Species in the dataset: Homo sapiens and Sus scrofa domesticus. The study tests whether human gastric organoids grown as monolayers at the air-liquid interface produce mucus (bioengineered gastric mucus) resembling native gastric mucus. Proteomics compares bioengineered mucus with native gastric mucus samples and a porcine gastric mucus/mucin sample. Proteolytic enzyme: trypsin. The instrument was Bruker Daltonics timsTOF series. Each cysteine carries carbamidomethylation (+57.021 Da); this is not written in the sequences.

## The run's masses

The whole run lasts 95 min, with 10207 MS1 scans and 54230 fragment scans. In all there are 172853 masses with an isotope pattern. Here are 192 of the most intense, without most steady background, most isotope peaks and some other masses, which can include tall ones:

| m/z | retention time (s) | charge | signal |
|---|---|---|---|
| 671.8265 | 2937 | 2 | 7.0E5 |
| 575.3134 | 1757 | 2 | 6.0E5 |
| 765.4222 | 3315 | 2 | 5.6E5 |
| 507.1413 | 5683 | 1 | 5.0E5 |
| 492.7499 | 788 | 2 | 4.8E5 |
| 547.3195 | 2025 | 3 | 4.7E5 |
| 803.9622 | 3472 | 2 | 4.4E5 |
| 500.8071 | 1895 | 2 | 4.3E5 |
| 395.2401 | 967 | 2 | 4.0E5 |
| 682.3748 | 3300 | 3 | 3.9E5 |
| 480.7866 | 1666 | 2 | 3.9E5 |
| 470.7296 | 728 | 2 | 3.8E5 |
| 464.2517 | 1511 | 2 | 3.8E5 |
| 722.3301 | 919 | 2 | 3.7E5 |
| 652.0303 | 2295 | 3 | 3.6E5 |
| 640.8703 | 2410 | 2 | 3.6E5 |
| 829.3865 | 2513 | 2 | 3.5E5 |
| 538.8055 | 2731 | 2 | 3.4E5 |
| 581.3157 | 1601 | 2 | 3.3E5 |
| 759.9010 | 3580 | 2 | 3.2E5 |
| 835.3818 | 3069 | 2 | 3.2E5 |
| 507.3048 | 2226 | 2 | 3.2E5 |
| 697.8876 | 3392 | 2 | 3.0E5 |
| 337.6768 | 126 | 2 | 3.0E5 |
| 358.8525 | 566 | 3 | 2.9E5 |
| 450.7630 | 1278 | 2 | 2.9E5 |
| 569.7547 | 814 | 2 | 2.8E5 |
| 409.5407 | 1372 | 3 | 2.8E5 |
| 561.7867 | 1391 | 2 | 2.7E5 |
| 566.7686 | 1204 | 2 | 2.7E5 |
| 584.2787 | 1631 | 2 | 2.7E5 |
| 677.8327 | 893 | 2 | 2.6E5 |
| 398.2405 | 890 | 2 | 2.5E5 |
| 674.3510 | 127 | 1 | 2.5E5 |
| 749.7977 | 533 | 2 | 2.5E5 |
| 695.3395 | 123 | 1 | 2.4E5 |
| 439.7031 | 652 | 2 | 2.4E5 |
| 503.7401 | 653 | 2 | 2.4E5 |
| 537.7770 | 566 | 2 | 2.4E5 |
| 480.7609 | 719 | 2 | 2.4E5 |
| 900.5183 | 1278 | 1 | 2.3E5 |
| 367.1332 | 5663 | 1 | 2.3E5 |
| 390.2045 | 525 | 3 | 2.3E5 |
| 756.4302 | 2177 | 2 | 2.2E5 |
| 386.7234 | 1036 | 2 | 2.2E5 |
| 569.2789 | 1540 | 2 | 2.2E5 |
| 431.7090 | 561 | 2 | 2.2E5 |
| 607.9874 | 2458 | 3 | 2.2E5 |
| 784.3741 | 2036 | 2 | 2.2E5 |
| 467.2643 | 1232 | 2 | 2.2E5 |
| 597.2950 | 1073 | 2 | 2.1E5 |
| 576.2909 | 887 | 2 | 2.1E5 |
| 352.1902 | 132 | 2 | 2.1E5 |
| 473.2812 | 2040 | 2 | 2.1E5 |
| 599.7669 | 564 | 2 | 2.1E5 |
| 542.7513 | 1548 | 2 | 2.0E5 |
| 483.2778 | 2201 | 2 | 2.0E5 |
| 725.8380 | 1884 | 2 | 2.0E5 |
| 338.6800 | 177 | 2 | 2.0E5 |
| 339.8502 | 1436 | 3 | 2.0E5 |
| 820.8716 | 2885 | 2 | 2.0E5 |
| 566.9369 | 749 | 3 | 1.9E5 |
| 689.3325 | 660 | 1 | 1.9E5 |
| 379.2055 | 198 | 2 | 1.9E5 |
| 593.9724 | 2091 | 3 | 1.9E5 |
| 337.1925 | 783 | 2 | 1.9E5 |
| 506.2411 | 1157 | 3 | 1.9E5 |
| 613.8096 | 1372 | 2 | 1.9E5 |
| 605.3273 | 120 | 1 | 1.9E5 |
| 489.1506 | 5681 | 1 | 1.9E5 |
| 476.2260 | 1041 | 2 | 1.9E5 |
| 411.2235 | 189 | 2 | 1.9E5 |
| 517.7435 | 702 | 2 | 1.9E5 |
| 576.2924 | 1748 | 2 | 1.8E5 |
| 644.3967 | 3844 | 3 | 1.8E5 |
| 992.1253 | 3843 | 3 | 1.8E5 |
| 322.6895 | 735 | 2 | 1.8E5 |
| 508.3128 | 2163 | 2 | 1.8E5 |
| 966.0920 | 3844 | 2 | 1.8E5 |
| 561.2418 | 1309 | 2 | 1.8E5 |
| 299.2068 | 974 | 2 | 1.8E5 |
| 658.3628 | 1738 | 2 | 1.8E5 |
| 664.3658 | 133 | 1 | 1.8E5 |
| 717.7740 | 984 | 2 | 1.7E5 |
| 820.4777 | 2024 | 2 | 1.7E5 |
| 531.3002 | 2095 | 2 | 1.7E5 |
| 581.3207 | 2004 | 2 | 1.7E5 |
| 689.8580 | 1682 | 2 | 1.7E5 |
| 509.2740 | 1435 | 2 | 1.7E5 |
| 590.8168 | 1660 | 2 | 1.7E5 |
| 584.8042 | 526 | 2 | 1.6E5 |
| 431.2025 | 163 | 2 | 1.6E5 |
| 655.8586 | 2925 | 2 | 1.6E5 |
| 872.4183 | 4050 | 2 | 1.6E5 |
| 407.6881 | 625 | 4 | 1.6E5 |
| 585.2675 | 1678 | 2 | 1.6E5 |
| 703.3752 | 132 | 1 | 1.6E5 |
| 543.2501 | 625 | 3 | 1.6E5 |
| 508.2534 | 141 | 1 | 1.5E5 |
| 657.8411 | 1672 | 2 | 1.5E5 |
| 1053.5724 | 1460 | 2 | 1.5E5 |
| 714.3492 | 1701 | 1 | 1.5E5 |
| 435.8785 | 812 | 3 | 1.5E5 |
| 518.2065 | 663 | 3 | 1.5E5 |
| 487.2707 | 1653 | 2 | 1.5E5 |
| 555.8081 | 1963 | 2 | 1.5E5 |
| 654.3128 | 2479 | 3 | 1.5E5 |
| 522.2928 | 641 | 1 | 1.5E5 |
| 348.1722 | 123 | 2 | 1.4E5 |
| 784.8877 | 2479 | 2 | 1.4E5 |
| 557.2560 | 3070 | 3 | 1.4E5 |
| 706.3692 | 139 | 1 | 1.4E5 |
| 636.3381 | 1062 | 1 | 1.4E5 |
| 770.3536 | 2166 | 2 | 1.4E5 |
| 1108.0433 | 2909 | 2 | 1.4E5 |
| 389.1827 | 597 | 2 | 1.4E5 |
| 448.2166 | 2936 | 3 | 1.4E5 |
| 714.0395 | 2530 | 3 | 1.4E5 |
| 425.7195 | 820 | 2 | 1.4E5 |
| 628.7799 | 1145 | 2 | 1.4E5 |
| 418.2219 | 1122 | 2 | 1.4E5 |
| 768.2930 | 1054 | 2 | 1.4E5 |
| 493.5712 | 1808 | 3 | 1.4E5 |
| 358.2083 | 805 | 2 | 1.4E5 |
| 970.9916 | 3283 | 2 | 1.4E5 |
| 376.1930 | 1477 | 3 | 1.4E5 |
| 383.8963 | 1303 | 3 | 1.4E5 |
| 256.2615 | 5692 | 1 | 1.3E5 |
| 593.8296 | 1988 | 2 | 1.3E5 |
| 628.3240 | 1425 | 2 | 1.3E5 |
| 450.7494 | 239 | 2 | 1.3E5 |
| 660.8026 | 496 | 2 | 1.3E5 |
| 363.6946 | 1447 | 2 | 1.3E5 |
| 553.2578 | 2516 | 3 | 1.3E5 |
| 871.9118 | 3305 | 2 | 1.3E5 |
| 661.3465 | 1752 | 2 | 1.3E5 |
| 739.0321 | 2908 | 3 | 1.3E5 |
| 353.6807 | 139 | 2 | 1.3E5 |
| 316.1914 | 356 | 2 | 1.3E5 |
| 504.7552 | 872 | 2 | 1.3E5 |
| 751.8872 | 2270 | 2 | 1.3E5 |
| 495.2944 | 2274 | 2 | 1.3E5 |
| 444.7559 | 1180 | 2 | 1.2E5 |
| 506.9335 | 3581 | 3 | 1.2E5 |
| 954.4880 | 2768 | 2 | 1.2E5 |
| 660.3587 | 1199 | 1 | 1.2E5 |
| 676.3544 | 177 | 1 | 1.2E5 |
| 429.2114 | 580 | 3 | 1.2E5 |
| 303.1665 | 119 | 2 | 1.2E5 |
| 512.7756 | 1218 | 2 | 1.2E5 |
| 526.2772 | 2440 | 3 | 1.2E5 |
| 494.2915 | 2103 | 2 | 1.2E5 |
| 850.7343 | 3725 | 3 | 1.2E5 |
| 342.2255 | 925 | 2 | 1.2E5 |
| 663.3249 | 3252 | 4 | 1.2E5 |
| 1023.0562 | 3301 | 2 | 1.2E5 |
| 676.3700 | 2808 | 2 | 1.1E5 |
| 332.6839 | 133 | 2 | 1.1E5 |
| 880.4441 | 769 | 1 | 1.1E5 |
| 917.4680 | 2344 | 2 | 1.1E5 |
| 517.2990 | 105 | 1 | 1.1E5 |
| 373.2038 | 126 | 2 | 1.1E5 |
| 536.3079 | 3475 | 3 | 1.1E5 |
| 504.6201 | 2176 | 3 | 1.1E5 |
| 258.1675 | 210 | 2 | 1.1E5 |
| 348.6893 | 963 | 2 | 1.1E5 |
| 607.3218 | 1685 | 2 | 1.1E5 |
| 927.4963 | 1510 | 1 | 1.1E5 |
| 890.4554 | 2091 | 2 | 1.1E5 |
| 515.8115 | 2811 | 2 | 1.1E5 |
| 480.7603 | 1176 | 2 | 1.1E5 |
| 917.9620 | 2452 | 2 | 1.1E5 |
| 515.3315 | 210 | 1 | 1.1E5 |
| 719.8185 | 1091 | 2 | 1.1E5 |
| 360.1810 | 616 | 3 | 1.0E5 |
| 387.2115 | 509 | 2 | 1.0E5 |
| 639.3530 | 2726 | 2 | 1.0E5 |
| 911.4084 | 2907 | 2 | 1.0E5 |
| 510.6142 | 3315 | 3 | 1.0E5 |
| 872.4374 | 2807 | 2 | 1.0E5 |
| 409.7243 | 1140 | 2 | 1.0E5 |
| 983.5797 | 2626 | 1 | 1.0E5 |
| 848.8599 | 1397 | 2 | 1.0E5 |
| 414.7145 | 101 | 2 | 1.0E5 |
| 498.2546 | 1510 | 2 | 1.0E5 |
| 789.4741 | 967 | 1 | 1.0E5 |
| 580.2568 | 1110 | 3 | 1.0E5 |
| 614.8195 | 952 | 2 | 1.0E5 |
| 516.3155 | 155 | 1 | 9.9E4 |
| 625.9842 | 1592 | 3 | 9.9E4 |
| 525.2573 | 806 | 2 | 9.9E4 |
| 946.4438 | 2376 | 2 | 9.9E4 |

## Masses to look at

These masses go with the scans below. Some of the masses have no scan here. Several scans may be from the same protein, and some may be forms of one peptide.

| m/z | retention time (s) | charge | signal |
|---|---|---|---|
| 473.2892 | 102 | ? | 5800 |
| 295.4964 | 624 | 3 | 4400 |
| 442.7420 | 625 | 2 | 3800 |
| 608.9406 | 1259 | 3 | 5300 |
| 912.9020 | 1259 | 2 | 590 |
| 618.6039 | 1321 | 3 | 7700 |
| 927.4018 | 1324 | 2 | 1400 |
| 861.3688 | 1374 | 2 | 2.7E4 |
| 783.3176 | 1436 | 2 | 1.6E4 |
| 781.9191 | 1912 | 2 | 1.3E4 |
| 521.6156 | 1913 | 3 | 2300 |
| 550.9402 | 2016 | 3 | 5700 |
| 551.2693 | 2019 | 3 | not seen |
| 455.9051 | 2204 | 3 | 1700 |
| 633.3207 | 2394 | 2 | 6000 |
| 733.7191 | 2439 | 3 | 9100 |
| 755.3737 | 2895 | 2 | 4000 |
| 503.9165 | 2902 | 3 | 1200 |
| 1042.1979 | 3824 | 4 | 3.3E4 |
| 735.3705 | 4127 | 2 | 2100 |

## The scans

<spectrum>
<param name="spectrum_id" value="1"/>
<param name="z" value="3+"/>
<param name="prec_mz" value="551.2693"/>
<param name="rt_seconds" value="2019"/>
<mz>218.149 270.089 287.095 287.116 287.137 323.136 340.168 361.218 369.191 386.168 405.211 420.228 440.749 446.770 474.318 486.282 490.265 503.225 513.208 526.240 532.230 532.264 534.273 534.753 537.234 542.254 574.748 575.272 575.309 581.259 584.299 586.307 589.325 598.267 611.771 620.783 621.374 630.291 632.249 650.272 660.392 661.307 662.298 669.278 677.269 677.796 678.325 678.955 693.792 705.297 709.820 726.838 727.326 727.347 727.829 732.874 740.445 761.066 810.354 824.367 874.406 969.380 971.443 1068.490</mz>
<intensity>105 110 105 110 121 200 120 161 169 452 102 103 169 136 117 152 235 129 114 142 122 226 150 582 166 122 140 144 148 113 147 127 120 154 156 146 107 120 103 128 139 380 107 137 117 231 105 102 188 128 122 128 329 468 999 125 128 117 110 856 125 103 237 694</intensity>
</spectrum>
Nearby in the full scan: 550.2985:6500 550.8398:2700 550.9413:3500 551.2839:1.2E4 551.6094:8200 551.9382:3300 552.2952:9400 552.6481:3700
ID: VVVNGN(+0.98)PFYEYGHR (low) / VVVN(+0.98)GNPFYEYGHR (low)
Peak annotations for the first candidate: y4 (532.264) | y5 (661.307) | y6 (824.367) | y7 (971.443) | y8 (1068.490) | y8^2 (534.753) | y10^2 (620.783) | y11^2 (677.796) | y12^2 (727.326) | b6 (584.299) | y8-NH3^2 (526.240) | y10-H2O^2 (611.771) | y11-NH3^2 (669.278) | VNGN(+0.98) internal (386.168) | PFYE internal (537.234)

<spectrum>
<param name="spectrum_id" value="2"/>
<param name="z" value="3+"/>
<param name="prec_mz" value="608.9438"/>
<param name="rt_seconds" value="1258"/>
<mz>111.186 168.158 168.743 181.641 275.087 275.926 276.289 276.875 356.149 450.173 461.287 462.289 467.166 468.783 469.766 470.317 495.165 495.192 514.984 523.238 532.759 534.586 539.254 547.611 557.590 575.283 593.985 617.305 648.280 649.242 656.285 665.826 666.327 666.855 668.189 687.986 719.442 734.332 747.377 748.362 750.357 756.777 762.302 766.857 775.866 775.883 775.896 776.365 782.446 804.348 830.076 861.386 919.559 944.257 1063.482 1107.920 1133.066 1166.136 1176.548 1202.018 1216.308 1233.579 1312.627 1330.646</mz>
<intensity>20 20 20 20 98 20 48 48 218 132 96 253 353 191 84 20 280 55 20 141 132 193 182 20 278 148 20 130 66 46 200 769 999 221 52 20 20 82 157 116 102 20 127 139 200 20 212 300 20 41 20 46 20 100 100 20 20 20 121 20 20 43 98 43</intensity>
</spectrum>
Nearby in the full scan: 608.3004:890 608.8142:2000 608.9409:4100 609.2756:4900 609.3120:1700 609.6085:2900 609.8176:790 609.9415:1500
ID: NCGYPGISPEECASRK (fairly high)
Peak annotations: y4 (461.287) | y6 (750.357) | y9 (1063.482) | y11 (1233.579) | y11^2 (617.305) | y12 (1330.646) | y12^2 (665.826) | y14^2 (775.866) | b4 (495.165) | b6 (649.242) | y7-H2O (861.386) | y9-H2O^2 (523.238) | y12-H2O (1312.627) | y14-H2O^2 (766.857) | y12^2 M+1 (666.327) | y14^2 M+1 (776.365)

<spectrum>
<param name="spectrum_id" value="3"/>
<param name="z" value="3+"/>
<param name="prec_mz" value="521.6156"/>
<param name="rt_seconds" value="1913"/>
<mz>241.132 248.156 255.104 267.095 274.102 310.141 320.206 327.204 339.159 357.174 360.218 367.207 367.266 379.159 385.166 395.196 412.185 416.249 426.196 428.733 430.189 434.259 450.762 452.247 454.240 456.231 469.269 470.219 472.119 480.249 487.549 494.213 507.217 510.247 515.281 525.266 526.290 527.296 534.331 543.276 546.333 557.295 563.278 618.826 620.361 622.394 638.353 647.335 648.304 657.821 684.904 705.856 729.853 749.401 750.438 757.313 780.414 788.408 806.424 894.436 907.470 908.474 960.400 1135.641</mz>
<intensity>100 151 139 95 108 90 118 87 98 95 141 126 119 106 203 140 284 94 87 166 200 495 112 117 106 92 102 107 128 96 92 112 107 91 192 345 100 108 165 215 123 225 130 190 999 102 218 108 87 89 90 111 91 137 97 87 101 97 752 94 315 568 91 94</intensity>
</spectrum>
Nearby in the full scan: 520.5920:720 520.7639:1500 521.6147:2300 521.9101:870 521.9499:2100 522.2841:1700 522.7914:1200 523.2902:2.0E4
ID: VDQSILTGESVSVTK (high)
Peak annotations: y2 (248.156) | y4 (434.259) | y6 (620.361) | y7 (749.401) | y8 (806.424) | y9 (907.470) | y9^2 (454.240) | b4 (430.189) | b5 (543.276) | y4-H2O (416.249) | y8-H2O (788.408) | b4-H2O (412.185) | b5-H2O (525.266) | b6-H2O (638.353) | a5 (515.281) | GES internal (274.102)

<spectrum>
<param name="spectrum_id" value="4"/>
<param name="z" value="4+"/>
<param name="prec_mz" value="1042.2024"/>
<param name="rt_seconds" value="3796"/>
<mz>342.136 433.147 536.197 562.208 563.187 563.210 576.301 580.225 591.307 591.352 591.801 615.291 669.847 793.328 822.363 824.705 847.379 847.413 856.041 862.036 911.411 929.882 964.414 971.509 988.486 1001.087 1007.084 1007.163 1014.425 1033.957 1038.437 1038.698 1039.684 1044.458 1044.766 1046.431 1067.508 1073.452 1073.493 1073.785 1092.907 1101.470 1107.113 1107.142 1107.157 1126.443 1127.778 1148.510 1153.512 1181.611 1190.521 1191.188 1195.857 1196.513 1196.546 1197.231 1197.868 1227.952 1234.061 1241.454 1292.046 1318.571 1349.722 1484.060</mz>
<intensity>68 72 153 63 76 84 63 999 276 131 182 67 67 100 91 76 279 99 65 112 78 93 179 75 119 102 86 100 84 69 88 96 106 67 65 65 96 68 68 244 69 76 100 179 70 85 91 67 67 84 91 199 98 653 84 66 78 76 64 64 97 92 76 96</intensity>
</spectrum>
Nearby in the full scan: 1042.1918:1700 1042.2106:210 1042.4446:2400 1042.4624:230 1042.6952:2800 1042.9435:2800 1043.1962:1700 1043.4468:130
ID: TNCGFPGITSDQCFDNGCCFDSSVTGVPWCFHPLPK isolated at M+1 (very low) / TNCGFPGITSDQCFDN(+0.98)GCCFDSSVTGVPWCFHPLPK (very low)
Peak annotations for the first candidate: y5 (591.352) | y9 (1181.611) | y9^2 (591.307) | y18^2 (1067.508) | y21^3 (822.363) | y31^3 (1195.857) | b4 (433.147) | b5 (580.225) | b8 (847.379) | y15-H2O^2 (847.413) | b5-H2O (562.208) | b5-NH3 (563.187) | b5-H2O M+1 (563.210)

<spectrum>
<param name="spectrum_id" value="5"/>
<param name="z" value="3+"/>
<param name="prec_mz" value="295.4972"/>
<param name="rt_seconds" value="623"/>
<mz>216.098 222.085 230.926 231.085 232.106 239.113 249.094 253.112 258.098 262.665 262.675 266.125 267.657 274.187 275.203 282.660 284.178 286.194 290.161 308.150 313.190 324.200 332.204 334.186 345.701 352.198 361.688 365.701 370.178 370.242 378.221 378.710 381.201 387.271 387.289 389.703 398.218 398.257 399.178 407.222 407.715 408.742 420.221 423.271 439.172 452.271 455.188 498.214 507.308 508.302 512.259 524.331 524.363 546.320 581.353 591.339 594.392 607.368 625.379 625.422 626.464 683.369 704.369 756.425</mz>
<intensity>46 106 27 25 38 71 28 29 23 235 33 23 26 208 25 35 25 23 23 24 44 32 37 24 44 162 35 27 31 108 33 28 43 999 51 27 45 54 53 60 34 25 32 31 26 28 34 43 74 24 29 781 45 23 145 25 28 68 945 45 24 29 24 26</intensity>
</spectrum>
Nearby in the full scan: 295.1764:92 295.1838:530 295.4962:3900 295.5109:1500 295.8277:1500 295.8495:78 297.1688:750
ID: AGMTHIVR (high)
Peak annotations: y2 (274.187) | y3 (387.271) | y4 (524.331) | y4^2 (262.665) | y5 (625.379) | y5^2 (313.190) | y6 (756.425) | y6^2 (378.710) | y7^2 (407.222) | b5 (498.214) | y3-NH3 (370.242) | y4-NH3 (507.308) | y5-H2O (607.368) | y7-H2O^2 (398.218) | TH internal (239.113) | THI-H2O internal (334.186) | THI internal (352.198)

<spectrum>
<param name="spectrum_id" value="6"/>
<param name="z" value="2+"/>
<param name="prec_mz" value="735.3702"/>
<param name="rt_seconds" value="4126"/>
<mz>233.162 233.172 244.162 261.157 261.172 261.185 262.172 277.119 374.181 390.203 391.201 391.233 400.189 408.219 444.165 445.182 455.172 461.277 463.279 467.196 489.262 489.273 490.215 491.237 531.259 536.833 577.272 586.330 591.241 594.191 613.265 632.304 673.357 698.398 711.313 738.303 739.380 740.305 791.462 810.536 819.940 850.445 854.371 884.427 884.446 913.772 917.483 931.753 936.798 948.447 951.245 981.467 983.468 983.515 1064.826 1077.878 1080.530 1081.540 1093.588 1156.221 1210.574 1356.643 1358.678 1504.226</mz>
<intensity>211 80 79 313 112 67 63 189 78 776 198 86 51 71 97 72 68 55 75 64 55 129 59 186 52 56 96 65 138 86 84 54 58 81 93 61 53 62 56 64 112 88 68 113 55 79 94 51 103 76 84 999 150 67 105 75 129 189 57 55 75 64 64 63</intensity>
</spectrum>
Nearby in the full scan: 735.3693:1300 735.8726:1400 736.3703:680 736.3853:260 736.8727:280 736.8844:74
ID: IFEVPWCFFPK (high)
Peak annotations: y2 (244.162) | y3 (391.233) | y6 (884.427) | y7 (981.467) | y7^2 (491.237) | y8 (1080.530) | y10 (1356.643) | b2 (261.157) | b3 (390.203) | b4 (489.273) | b5 (586.330) | a2 (233.162) | a4 (461.277) | FE internal (277.119) | CFF internal (455.172) | PWCF internal (591.241) | PWCFF internal (738.303)

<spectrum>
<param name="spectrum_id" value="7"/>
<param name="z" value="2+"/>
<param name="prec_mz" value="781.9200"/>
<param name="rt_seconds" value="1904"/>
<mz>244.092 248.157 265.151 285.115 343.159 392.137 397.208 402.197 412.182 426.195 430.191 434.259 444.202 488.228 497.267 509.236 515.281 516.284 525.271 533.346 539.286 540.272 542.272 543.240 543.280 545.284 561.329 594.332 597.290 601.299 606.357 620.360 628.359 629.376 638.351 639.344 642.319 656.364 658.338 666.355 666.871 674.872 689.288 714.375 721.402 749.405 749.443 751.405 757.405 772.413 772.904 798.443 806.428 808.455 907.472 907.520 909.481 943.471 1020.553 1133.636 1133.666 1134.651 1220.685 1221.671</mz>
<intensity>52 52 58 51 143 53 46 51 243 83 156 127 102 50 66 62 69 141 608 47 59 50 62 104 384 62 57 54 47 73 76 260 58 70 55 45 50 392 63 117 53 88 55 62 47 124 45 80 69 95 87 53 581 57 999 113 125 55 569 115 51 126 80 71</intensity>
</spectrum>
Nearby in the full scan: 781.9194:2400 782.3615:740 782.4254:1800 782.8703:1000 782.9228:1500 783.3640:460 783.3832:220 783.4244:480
Same neutral mass as scan 3, in a different charge state and at about the same time. Shared peaks include that scan's b4, b5, y2, y4, y6, y7, y8 and y9.
ID: VDQSILTGESVSVTK (high)
Peak annotations: y2 (248.157) | y4 (434.259) | y6 (620.360) | y7 (749.405) | y8 (806.428) | y9 (907.472) | y10 (1020.553) | y11 (1133.636) | y12 (1220.685) | y13^2 (674.872) | b3 (343.159) | b4 (430.191) | b5 (543.280) | b6 (656.364) | b7 (757.405) | b9 (943.471) | y13-NH3^2 (666.355) | b4-H2O (412.182) | b5-H2O (525.271) | b6-H2O (638.351) | b6-NH3 (639.344) | a4 (402.197) | a5 (515.281) | prec-H2O^2 (772.904) | DQ internal (244.092)

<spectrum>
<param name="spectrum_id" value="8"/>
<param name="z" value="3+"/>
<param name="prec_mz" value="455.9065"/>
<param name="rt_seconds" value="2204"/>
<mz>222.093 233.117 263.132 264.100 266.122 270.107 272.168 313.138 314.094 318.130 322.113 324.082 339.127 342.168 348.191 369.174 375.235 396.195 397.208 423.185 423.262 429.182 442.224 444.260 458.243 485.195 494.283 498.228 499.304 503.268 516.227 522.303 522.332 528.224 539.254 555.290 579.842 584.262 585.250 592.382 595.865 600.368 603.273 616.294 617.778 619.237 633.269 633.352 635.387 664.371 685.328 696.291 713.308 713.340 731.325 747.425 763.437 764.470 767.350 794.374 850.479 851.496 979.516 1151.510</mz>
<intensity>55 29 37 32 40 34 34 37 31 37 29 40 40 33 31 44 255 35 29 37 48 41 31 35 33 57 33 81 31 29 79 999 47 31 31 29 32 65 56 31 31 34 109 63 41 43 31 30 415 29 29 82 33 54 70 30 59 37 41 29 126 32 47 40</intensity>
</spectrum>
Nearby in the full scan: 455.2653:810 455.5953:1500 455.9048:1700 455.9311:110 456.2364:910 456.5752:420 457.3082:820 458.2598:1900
ID: DLGTESQIFISR (high)
Peak annotations: y3 (375.235) | y4 (522.303) | y5 (635.387) | y6 (763.437) | y7 (850.479) | y8 (979.516) | b5 (516.227) | b6 (603.273) | b7 (731.325) | b4-H2O (369.174) | b5-H2O (498.228) | b6-H2O (585.250) | b7-H2O (713.308) | TES internal (318.130) | FIS internal (348.191)

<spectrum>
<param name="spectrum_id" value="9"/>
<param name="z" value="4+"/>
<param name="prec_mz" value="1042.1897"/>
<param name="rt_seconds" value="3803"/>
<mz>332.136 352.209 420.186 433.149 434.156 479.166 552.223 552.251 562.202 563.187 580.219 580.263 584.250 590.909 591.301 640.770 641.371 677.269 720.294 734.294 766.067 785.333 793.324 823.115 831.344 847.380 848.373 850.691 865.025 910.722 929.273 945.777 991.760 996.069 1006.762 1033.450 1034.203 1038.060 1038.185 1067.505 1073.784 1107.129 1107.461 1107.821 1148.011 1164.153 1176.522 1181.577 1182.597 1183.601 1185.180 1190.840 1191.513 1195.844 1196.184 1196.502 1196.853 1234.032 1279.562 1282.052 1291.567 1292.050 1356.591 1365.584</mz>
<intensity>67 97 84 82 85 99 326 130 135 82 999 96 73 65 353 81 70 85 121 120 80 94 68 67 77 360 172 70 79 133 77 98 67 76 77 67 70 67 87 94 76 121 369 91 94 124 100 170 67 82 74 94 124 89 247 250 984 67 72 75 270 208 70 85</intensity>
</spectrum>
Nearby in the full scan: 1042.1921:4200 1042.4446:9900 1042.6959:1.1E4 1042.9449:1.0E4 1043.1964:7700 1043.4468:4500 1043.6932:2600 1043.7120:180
ID: TNCGFPGITSDQCFDN(+0.98)GCCFDSSVTGVPWCFHPLPK (low) / TNCGFPGITSDQCFDNGCCFDSSVTGVPWCFHPLPK isolated at M+1 (very low)
Peak annotations for the first candidate: y9 (1181.577) | y9^2 (591.301) | y18^2 (1067.505) | y28^3 (1107.129) | y31^3 (1196.184) | b4 (433.149) | b5 (580.219) | b6 (677.269) | b7 (734.294) | b8 (847.380) | y22-H2O^2 (1282.052) | b5-H2O (562.202) | b5-NH3 (563.187) | a5 (552.223) | y28^3 M+1 (1107.461)

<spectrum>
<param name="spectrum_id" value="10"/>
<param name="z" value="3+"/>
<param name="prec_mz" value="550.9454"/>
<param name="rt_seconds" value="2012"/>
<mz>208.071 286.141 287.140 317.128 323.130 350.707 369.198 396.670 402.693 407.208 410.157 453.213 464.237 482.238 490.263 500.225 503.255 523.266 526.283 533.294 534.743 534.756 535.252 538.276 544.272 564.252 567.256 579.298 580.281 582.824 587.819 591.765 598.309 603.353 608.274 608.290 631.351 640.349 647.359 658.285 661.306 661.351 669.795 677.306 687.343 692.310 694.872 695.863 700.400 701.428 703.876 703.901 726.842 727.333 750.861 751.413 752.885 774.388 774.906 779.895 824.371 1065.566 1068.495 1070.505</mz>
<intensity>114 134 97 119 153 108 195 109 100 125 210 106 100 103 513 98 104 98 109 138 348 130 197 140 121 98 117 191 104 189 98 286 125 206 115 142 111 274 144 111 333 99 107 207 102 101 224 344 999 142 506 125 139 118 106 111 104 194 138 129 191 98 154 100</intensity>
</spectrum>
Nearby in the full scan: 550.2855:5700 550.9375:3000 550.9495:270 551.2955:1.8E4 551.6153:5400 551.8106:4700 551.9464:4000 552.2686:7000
ID: VVVNGNPFYEYGHR (high)
Peak annotations: y3 (369.198) | y5 (661.306) | y6 (824.371) | y8 (1068.495) | y8^2 (534.743) | y9^2 (591.765) | y11^2 (677.306) | y12^2 (726.842)

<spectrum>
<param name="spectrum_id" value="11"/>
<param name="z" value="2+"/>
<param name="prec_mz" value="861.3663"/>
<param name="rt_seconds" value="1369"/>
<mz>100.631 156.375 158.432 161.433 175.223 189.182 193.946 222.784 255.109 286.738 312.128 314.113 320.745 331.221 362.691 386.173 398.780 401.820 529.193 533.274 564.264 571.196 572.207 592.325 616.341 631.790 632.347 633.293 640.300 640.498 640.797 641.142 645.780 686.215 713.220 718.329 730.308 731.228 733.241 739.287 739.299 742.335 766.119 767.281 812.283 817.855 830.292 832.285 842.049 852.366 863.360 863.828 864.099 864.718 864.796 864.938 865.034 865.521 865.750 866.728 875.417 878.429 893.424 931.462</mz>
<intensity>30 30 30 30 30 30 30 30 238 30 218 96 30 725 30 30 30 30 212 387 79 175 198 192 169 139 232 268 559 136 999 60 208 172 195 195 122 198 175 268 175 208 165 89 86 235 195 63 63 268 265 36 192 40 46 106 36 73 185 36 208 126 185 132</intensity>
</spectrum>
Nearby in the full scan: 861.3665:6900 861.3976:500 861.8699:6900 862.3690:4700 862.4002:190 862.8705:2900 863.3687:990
ID: (-17.03)-QESDQCVMEVSDRR (high)
Peak annotations: y2 (331.221) | y4 (533.274) | y5 (632.347) | y10^2 (640.300) | b5 (571.196) | b6 (731.228) | b7 (830.292) | y7-NH3 (875.417) | y10-NH3^2 (631.790) | b6-H2O (713.220) | b7-H2O (812.283) | prec-H2O^2 (852.366)

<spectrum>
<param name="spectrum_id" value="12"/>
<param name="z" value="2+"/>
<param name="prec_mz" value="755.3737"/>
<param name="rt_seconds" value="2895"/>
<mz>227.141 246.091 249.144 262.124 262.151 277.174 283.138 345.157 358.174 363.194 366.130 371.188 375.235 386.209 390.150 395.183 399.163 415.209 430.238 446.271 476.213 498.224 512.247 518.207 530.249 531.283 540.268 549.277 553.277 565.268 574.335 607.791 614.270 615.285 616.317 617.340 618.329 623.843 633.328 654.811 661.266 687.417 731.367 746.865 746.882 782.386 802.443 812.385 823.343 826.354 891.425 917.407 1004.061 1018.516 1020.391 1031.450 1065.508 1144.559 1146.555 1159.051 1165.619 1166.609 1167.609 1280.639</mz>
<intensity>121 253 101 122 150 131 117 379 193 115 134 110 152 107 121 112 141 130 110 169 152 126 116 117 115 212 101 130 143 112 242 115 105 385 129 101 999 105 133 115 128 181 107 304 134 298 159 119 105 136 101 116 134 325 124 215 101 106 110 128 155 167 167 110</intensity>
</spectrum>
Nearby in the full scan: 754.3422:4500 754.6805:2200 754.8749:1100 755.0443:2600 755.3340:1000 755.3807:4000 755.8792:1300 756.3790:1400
ID: MNVFDTDLQALSR (high)
Peak annotations: y2 (262.151) | y3 (375.235) | y4 (446.271) | y5 (574.335) | y6 (687.417) | y7 (802.443) | y9 (1018.516) | b2 (246.091) | b3 (345.157) | prec-NH3^2 (746.865) | NVFD internal (476.213)

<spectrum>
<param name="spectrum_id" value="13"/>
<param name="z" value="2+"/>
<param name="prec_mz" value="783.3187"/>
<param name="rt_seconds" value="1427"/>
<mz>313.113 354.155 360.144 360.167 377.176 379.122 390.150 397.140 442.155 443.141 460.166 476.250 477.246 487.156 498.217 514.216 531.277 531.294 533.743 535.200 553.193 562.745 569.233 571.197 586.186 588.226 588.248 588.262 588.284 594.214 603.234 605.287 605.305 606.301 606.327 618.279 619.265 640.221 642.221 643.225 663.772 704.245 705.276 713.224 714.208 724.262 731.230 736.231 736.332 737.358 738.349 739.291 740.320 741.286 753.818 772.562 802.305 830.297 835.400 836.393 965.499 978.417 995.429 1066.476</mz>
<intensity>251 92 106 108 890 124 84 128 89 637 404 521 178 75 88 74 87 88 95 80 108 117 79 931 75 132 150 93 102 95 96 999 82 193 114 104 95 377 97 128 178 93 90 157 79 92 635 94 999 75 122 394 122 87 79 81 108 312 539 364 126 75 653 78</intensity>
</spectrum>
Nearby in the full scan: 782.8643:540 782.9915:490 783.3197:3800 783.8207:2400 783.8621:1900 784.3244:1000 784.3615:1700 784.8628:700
Relative to scan 11, the neutral mass is about 156.10 Da lighter. Shared peaks include scan 11's b5, b6 and b7. Shifted by that mass: that scan's y4 to 377.176 (y3 here), y5 to 476.250 (y4 here).
ID: (-17.03)-QESDQCVMEVSDR (high)
Peak annotations: y3 (377.176) | y4 (476.250) | y5 (605.287) | y6 (736.332) | y7 (835.400) | y8 (995.429) | y8^2 (498.217) | b4 (443.141) | b5 (571.197) | b6 (731.230) | b7 (830.297) | y5-NH3 (588.262) | y8-NH3 (978.417) | b5-H2O (553.193) | b6-H2O (713.224) | b6-NH3 (714.208) | a7 (802.305) | ESDQ internal (460.166)

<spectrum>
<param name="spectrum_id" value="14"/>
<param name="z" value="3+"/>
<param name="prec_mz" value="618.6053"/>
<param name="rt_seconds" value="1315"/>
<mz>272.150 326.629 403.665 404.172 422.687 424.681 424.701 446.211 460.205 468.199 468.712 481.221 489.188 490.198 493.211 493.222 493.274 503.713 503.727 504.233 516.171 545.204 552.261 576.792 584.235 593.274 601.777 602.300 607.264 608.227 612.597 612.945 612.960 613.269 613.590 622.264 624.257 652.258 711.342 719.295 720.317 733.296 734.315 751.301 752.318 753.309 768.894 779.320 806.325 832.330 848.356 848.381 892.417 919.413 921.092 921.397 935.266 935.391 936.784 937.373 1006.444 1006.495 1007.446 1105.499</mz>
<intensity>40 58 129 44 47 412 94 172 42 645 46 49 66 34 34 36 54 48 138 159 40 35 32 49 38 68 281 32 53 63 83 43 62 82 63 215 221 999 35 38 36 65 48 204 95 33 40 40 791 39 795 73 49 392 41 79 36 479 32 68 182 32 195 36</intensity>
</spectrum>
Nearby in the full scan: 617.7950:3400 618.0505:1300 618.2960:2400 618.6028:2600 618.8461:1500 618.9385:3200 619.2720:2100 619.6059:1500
ID: RN(+0.98)CGYPGISPEECASR (high)
Peak annotations: y4 (493.222) | y5 (622.264) | y6 (751.301) | y7 (848.356) | y7^2 (424.681) | y8 (935.391) | y8^2 (468.199) | y10 (1105.499) | y11^2 (601.777) | b4 (489.188) | b5 (652.258) | b5^2 (326.629) | b7 (806.325) | b7^2 (403.665) | b8 (919.413) | b8^2 (460.205) | b9 (1006.444) | b9^2 (503.727) | b10^2 (552.261) | y6-H2O (733.296) | y11-NH3^2 (593.274) | a3 (404.172) | a5 (624.257) | prec-H2O^3 (612.597) | b9^2 M+1 (504.233) | b9 M+1 (1007.446)

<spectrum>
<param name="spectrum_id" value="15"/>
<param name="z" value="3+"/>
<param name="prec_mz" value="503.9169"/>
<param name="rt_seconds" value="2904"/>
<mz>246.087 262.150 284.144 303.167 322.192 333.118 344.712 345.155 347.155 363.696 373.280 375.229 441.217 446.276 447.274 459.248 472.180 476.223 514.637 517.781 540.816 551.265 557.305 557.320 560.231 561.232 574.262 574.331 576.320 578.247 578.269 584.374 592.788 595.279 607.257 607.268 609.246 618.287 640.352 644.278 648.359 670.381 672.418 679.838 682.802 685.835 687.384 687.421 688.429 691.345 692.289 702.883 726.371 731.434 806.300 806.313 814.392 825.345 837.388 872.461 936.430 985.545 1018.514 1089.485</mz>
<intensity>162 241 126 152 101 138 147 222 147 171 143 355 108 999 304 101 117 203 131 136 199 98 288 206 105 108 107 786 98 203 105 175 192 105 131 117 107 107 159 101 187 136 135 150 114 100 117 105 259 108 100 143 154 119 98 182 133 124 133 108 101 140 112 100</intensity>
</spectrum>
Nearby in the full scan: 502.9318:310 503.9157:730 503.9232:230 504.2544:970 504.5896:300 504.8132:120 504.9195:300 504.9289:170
The same neutral mass as scan 12, at another charge and at about the same time. Shared peaks include scan 12's b2, b3, y2, y3, y4, y5, y6 and y9.
ID: MNVFDTDLQALSR (high)
Peak annotations: y2 (262.150) | y3 (375.229) | y4 (446.276) | y5 (574.331) | y6 (687.421) | y9 (1018.514) | b2 (246.087) | b3 (345.155) | b5 (607.257) | b8 (936.430) | y5-NH3 (557.305) | y6-NH3 (670.381) | b7-NH3 (806.300)

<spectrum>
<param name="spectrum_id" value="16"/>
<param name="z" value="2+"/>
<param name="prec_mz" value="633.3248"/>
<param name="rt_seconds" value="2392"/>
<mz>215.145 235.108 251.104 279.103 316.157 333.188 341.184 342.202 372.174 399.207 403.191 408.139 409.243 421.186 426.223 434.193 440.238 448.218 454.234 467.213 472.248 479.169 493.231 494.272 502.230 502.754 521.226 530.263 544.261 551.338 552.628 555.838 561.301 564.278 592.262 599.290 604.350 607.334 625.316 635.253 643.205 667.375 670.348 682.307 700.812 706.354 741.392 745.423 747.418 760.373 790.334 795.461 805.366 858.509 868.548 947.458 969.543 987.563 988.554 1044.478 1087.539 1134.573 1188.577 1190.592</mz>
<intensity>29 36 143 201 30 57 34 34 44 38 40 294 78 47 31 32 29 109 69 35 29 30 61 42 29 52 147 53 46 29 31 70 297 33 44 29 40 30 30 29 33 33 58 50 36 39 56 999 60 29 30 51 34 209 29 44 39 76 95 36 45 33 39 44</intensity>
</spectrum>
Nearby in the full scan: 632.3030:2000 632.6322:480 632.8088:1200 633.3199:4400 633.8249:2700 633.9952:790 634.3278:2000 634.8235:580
ID: DYELEAEKLR (fairly high)
Peak annotations: y6 (745.423) | y7 (858.509) | y8 (987.563) | y8^2 (494.272) | b2 (279.103) | b3 (408.139) | b4 (521.226) | y8-H2O (969.543) | a2 (251.104) | a4 (493.231)

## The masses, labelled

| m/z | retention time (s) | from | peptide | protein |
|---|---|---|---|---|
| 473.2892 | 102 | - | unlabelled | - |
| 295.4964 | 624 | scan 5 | AGMTHIVR | RPL3 |
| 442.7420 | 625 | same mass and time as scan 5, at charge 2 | AGMTHIVR | RPL3 |
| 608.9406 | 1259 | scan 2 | NCGYPGISPEECASRK | TFF2 |
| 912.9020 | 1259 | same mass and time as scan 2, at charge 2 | NCGYPGISPEECASRK | TFF2 |
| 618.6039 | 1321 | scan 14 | RN(+0.98)CGYPGISPEECASR | TFF2 |
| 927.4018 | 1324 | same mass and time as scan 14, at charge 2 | RN(+0.98)CGYPGISPEECASR | TFF2 |
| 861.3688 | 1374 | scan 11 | (-17.03)-QESDQCVMEVSDRR | TFF2 |
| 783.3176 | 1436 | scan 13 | (-17.03)-QESDQCVMEVSDR | TFF2 |
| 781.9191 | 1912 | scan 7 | VDQSILTGESVSVTK | ATP2A3 |
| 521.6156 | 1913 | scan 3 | VDQSILTGESVSVTK | ATP2A3 |
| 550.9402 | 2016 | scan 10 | VVVNGNPFYEYGHR | LGALS4 |
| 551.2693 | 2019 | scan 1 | VVVNGN(+0.98)PFYEYGHR (site uncertain) | LGALS4 |
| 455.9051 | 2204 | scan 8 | DLGTESQIFISR | GDI2 |
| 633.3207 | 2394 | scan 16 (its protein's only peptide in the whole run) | DYELEAEKLR | PPL (rests on one peptide) |
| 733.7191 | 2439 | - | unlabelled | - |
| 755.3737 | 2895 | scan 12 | MNVFDTDLQALSR | ATP2A3 |
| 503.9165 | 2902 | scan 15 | MNVFDTDLQALSR | ATP2A3 |
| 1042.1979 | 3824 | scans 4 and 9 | TNCGFPGITSDQCFDN(+0.98)GCCFDSSVTGVPWCFHPLPK (only a guess) | TFF2, if the peptide is right |
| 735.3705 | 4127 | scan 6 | IFEVPWCFFPK | TFF2 |

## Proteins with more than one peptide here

- Scans 2, 6, 11, 13 and 14: 5 peptides of Trefoil factor 2 (TFF2, Q03403). These scans cover residues 76-105 and 112-122 of its 129 residues. Scans 4 and 9 may belong here too.
- Scans 3, 7, 12 and 15: 2 peptides of Sarcoplasmic/endoplasmic reticulum calcium ATPase 3 (ATP2A3, Q93084). These scans cover residues 175-189 and 452-464 of its 999 residues.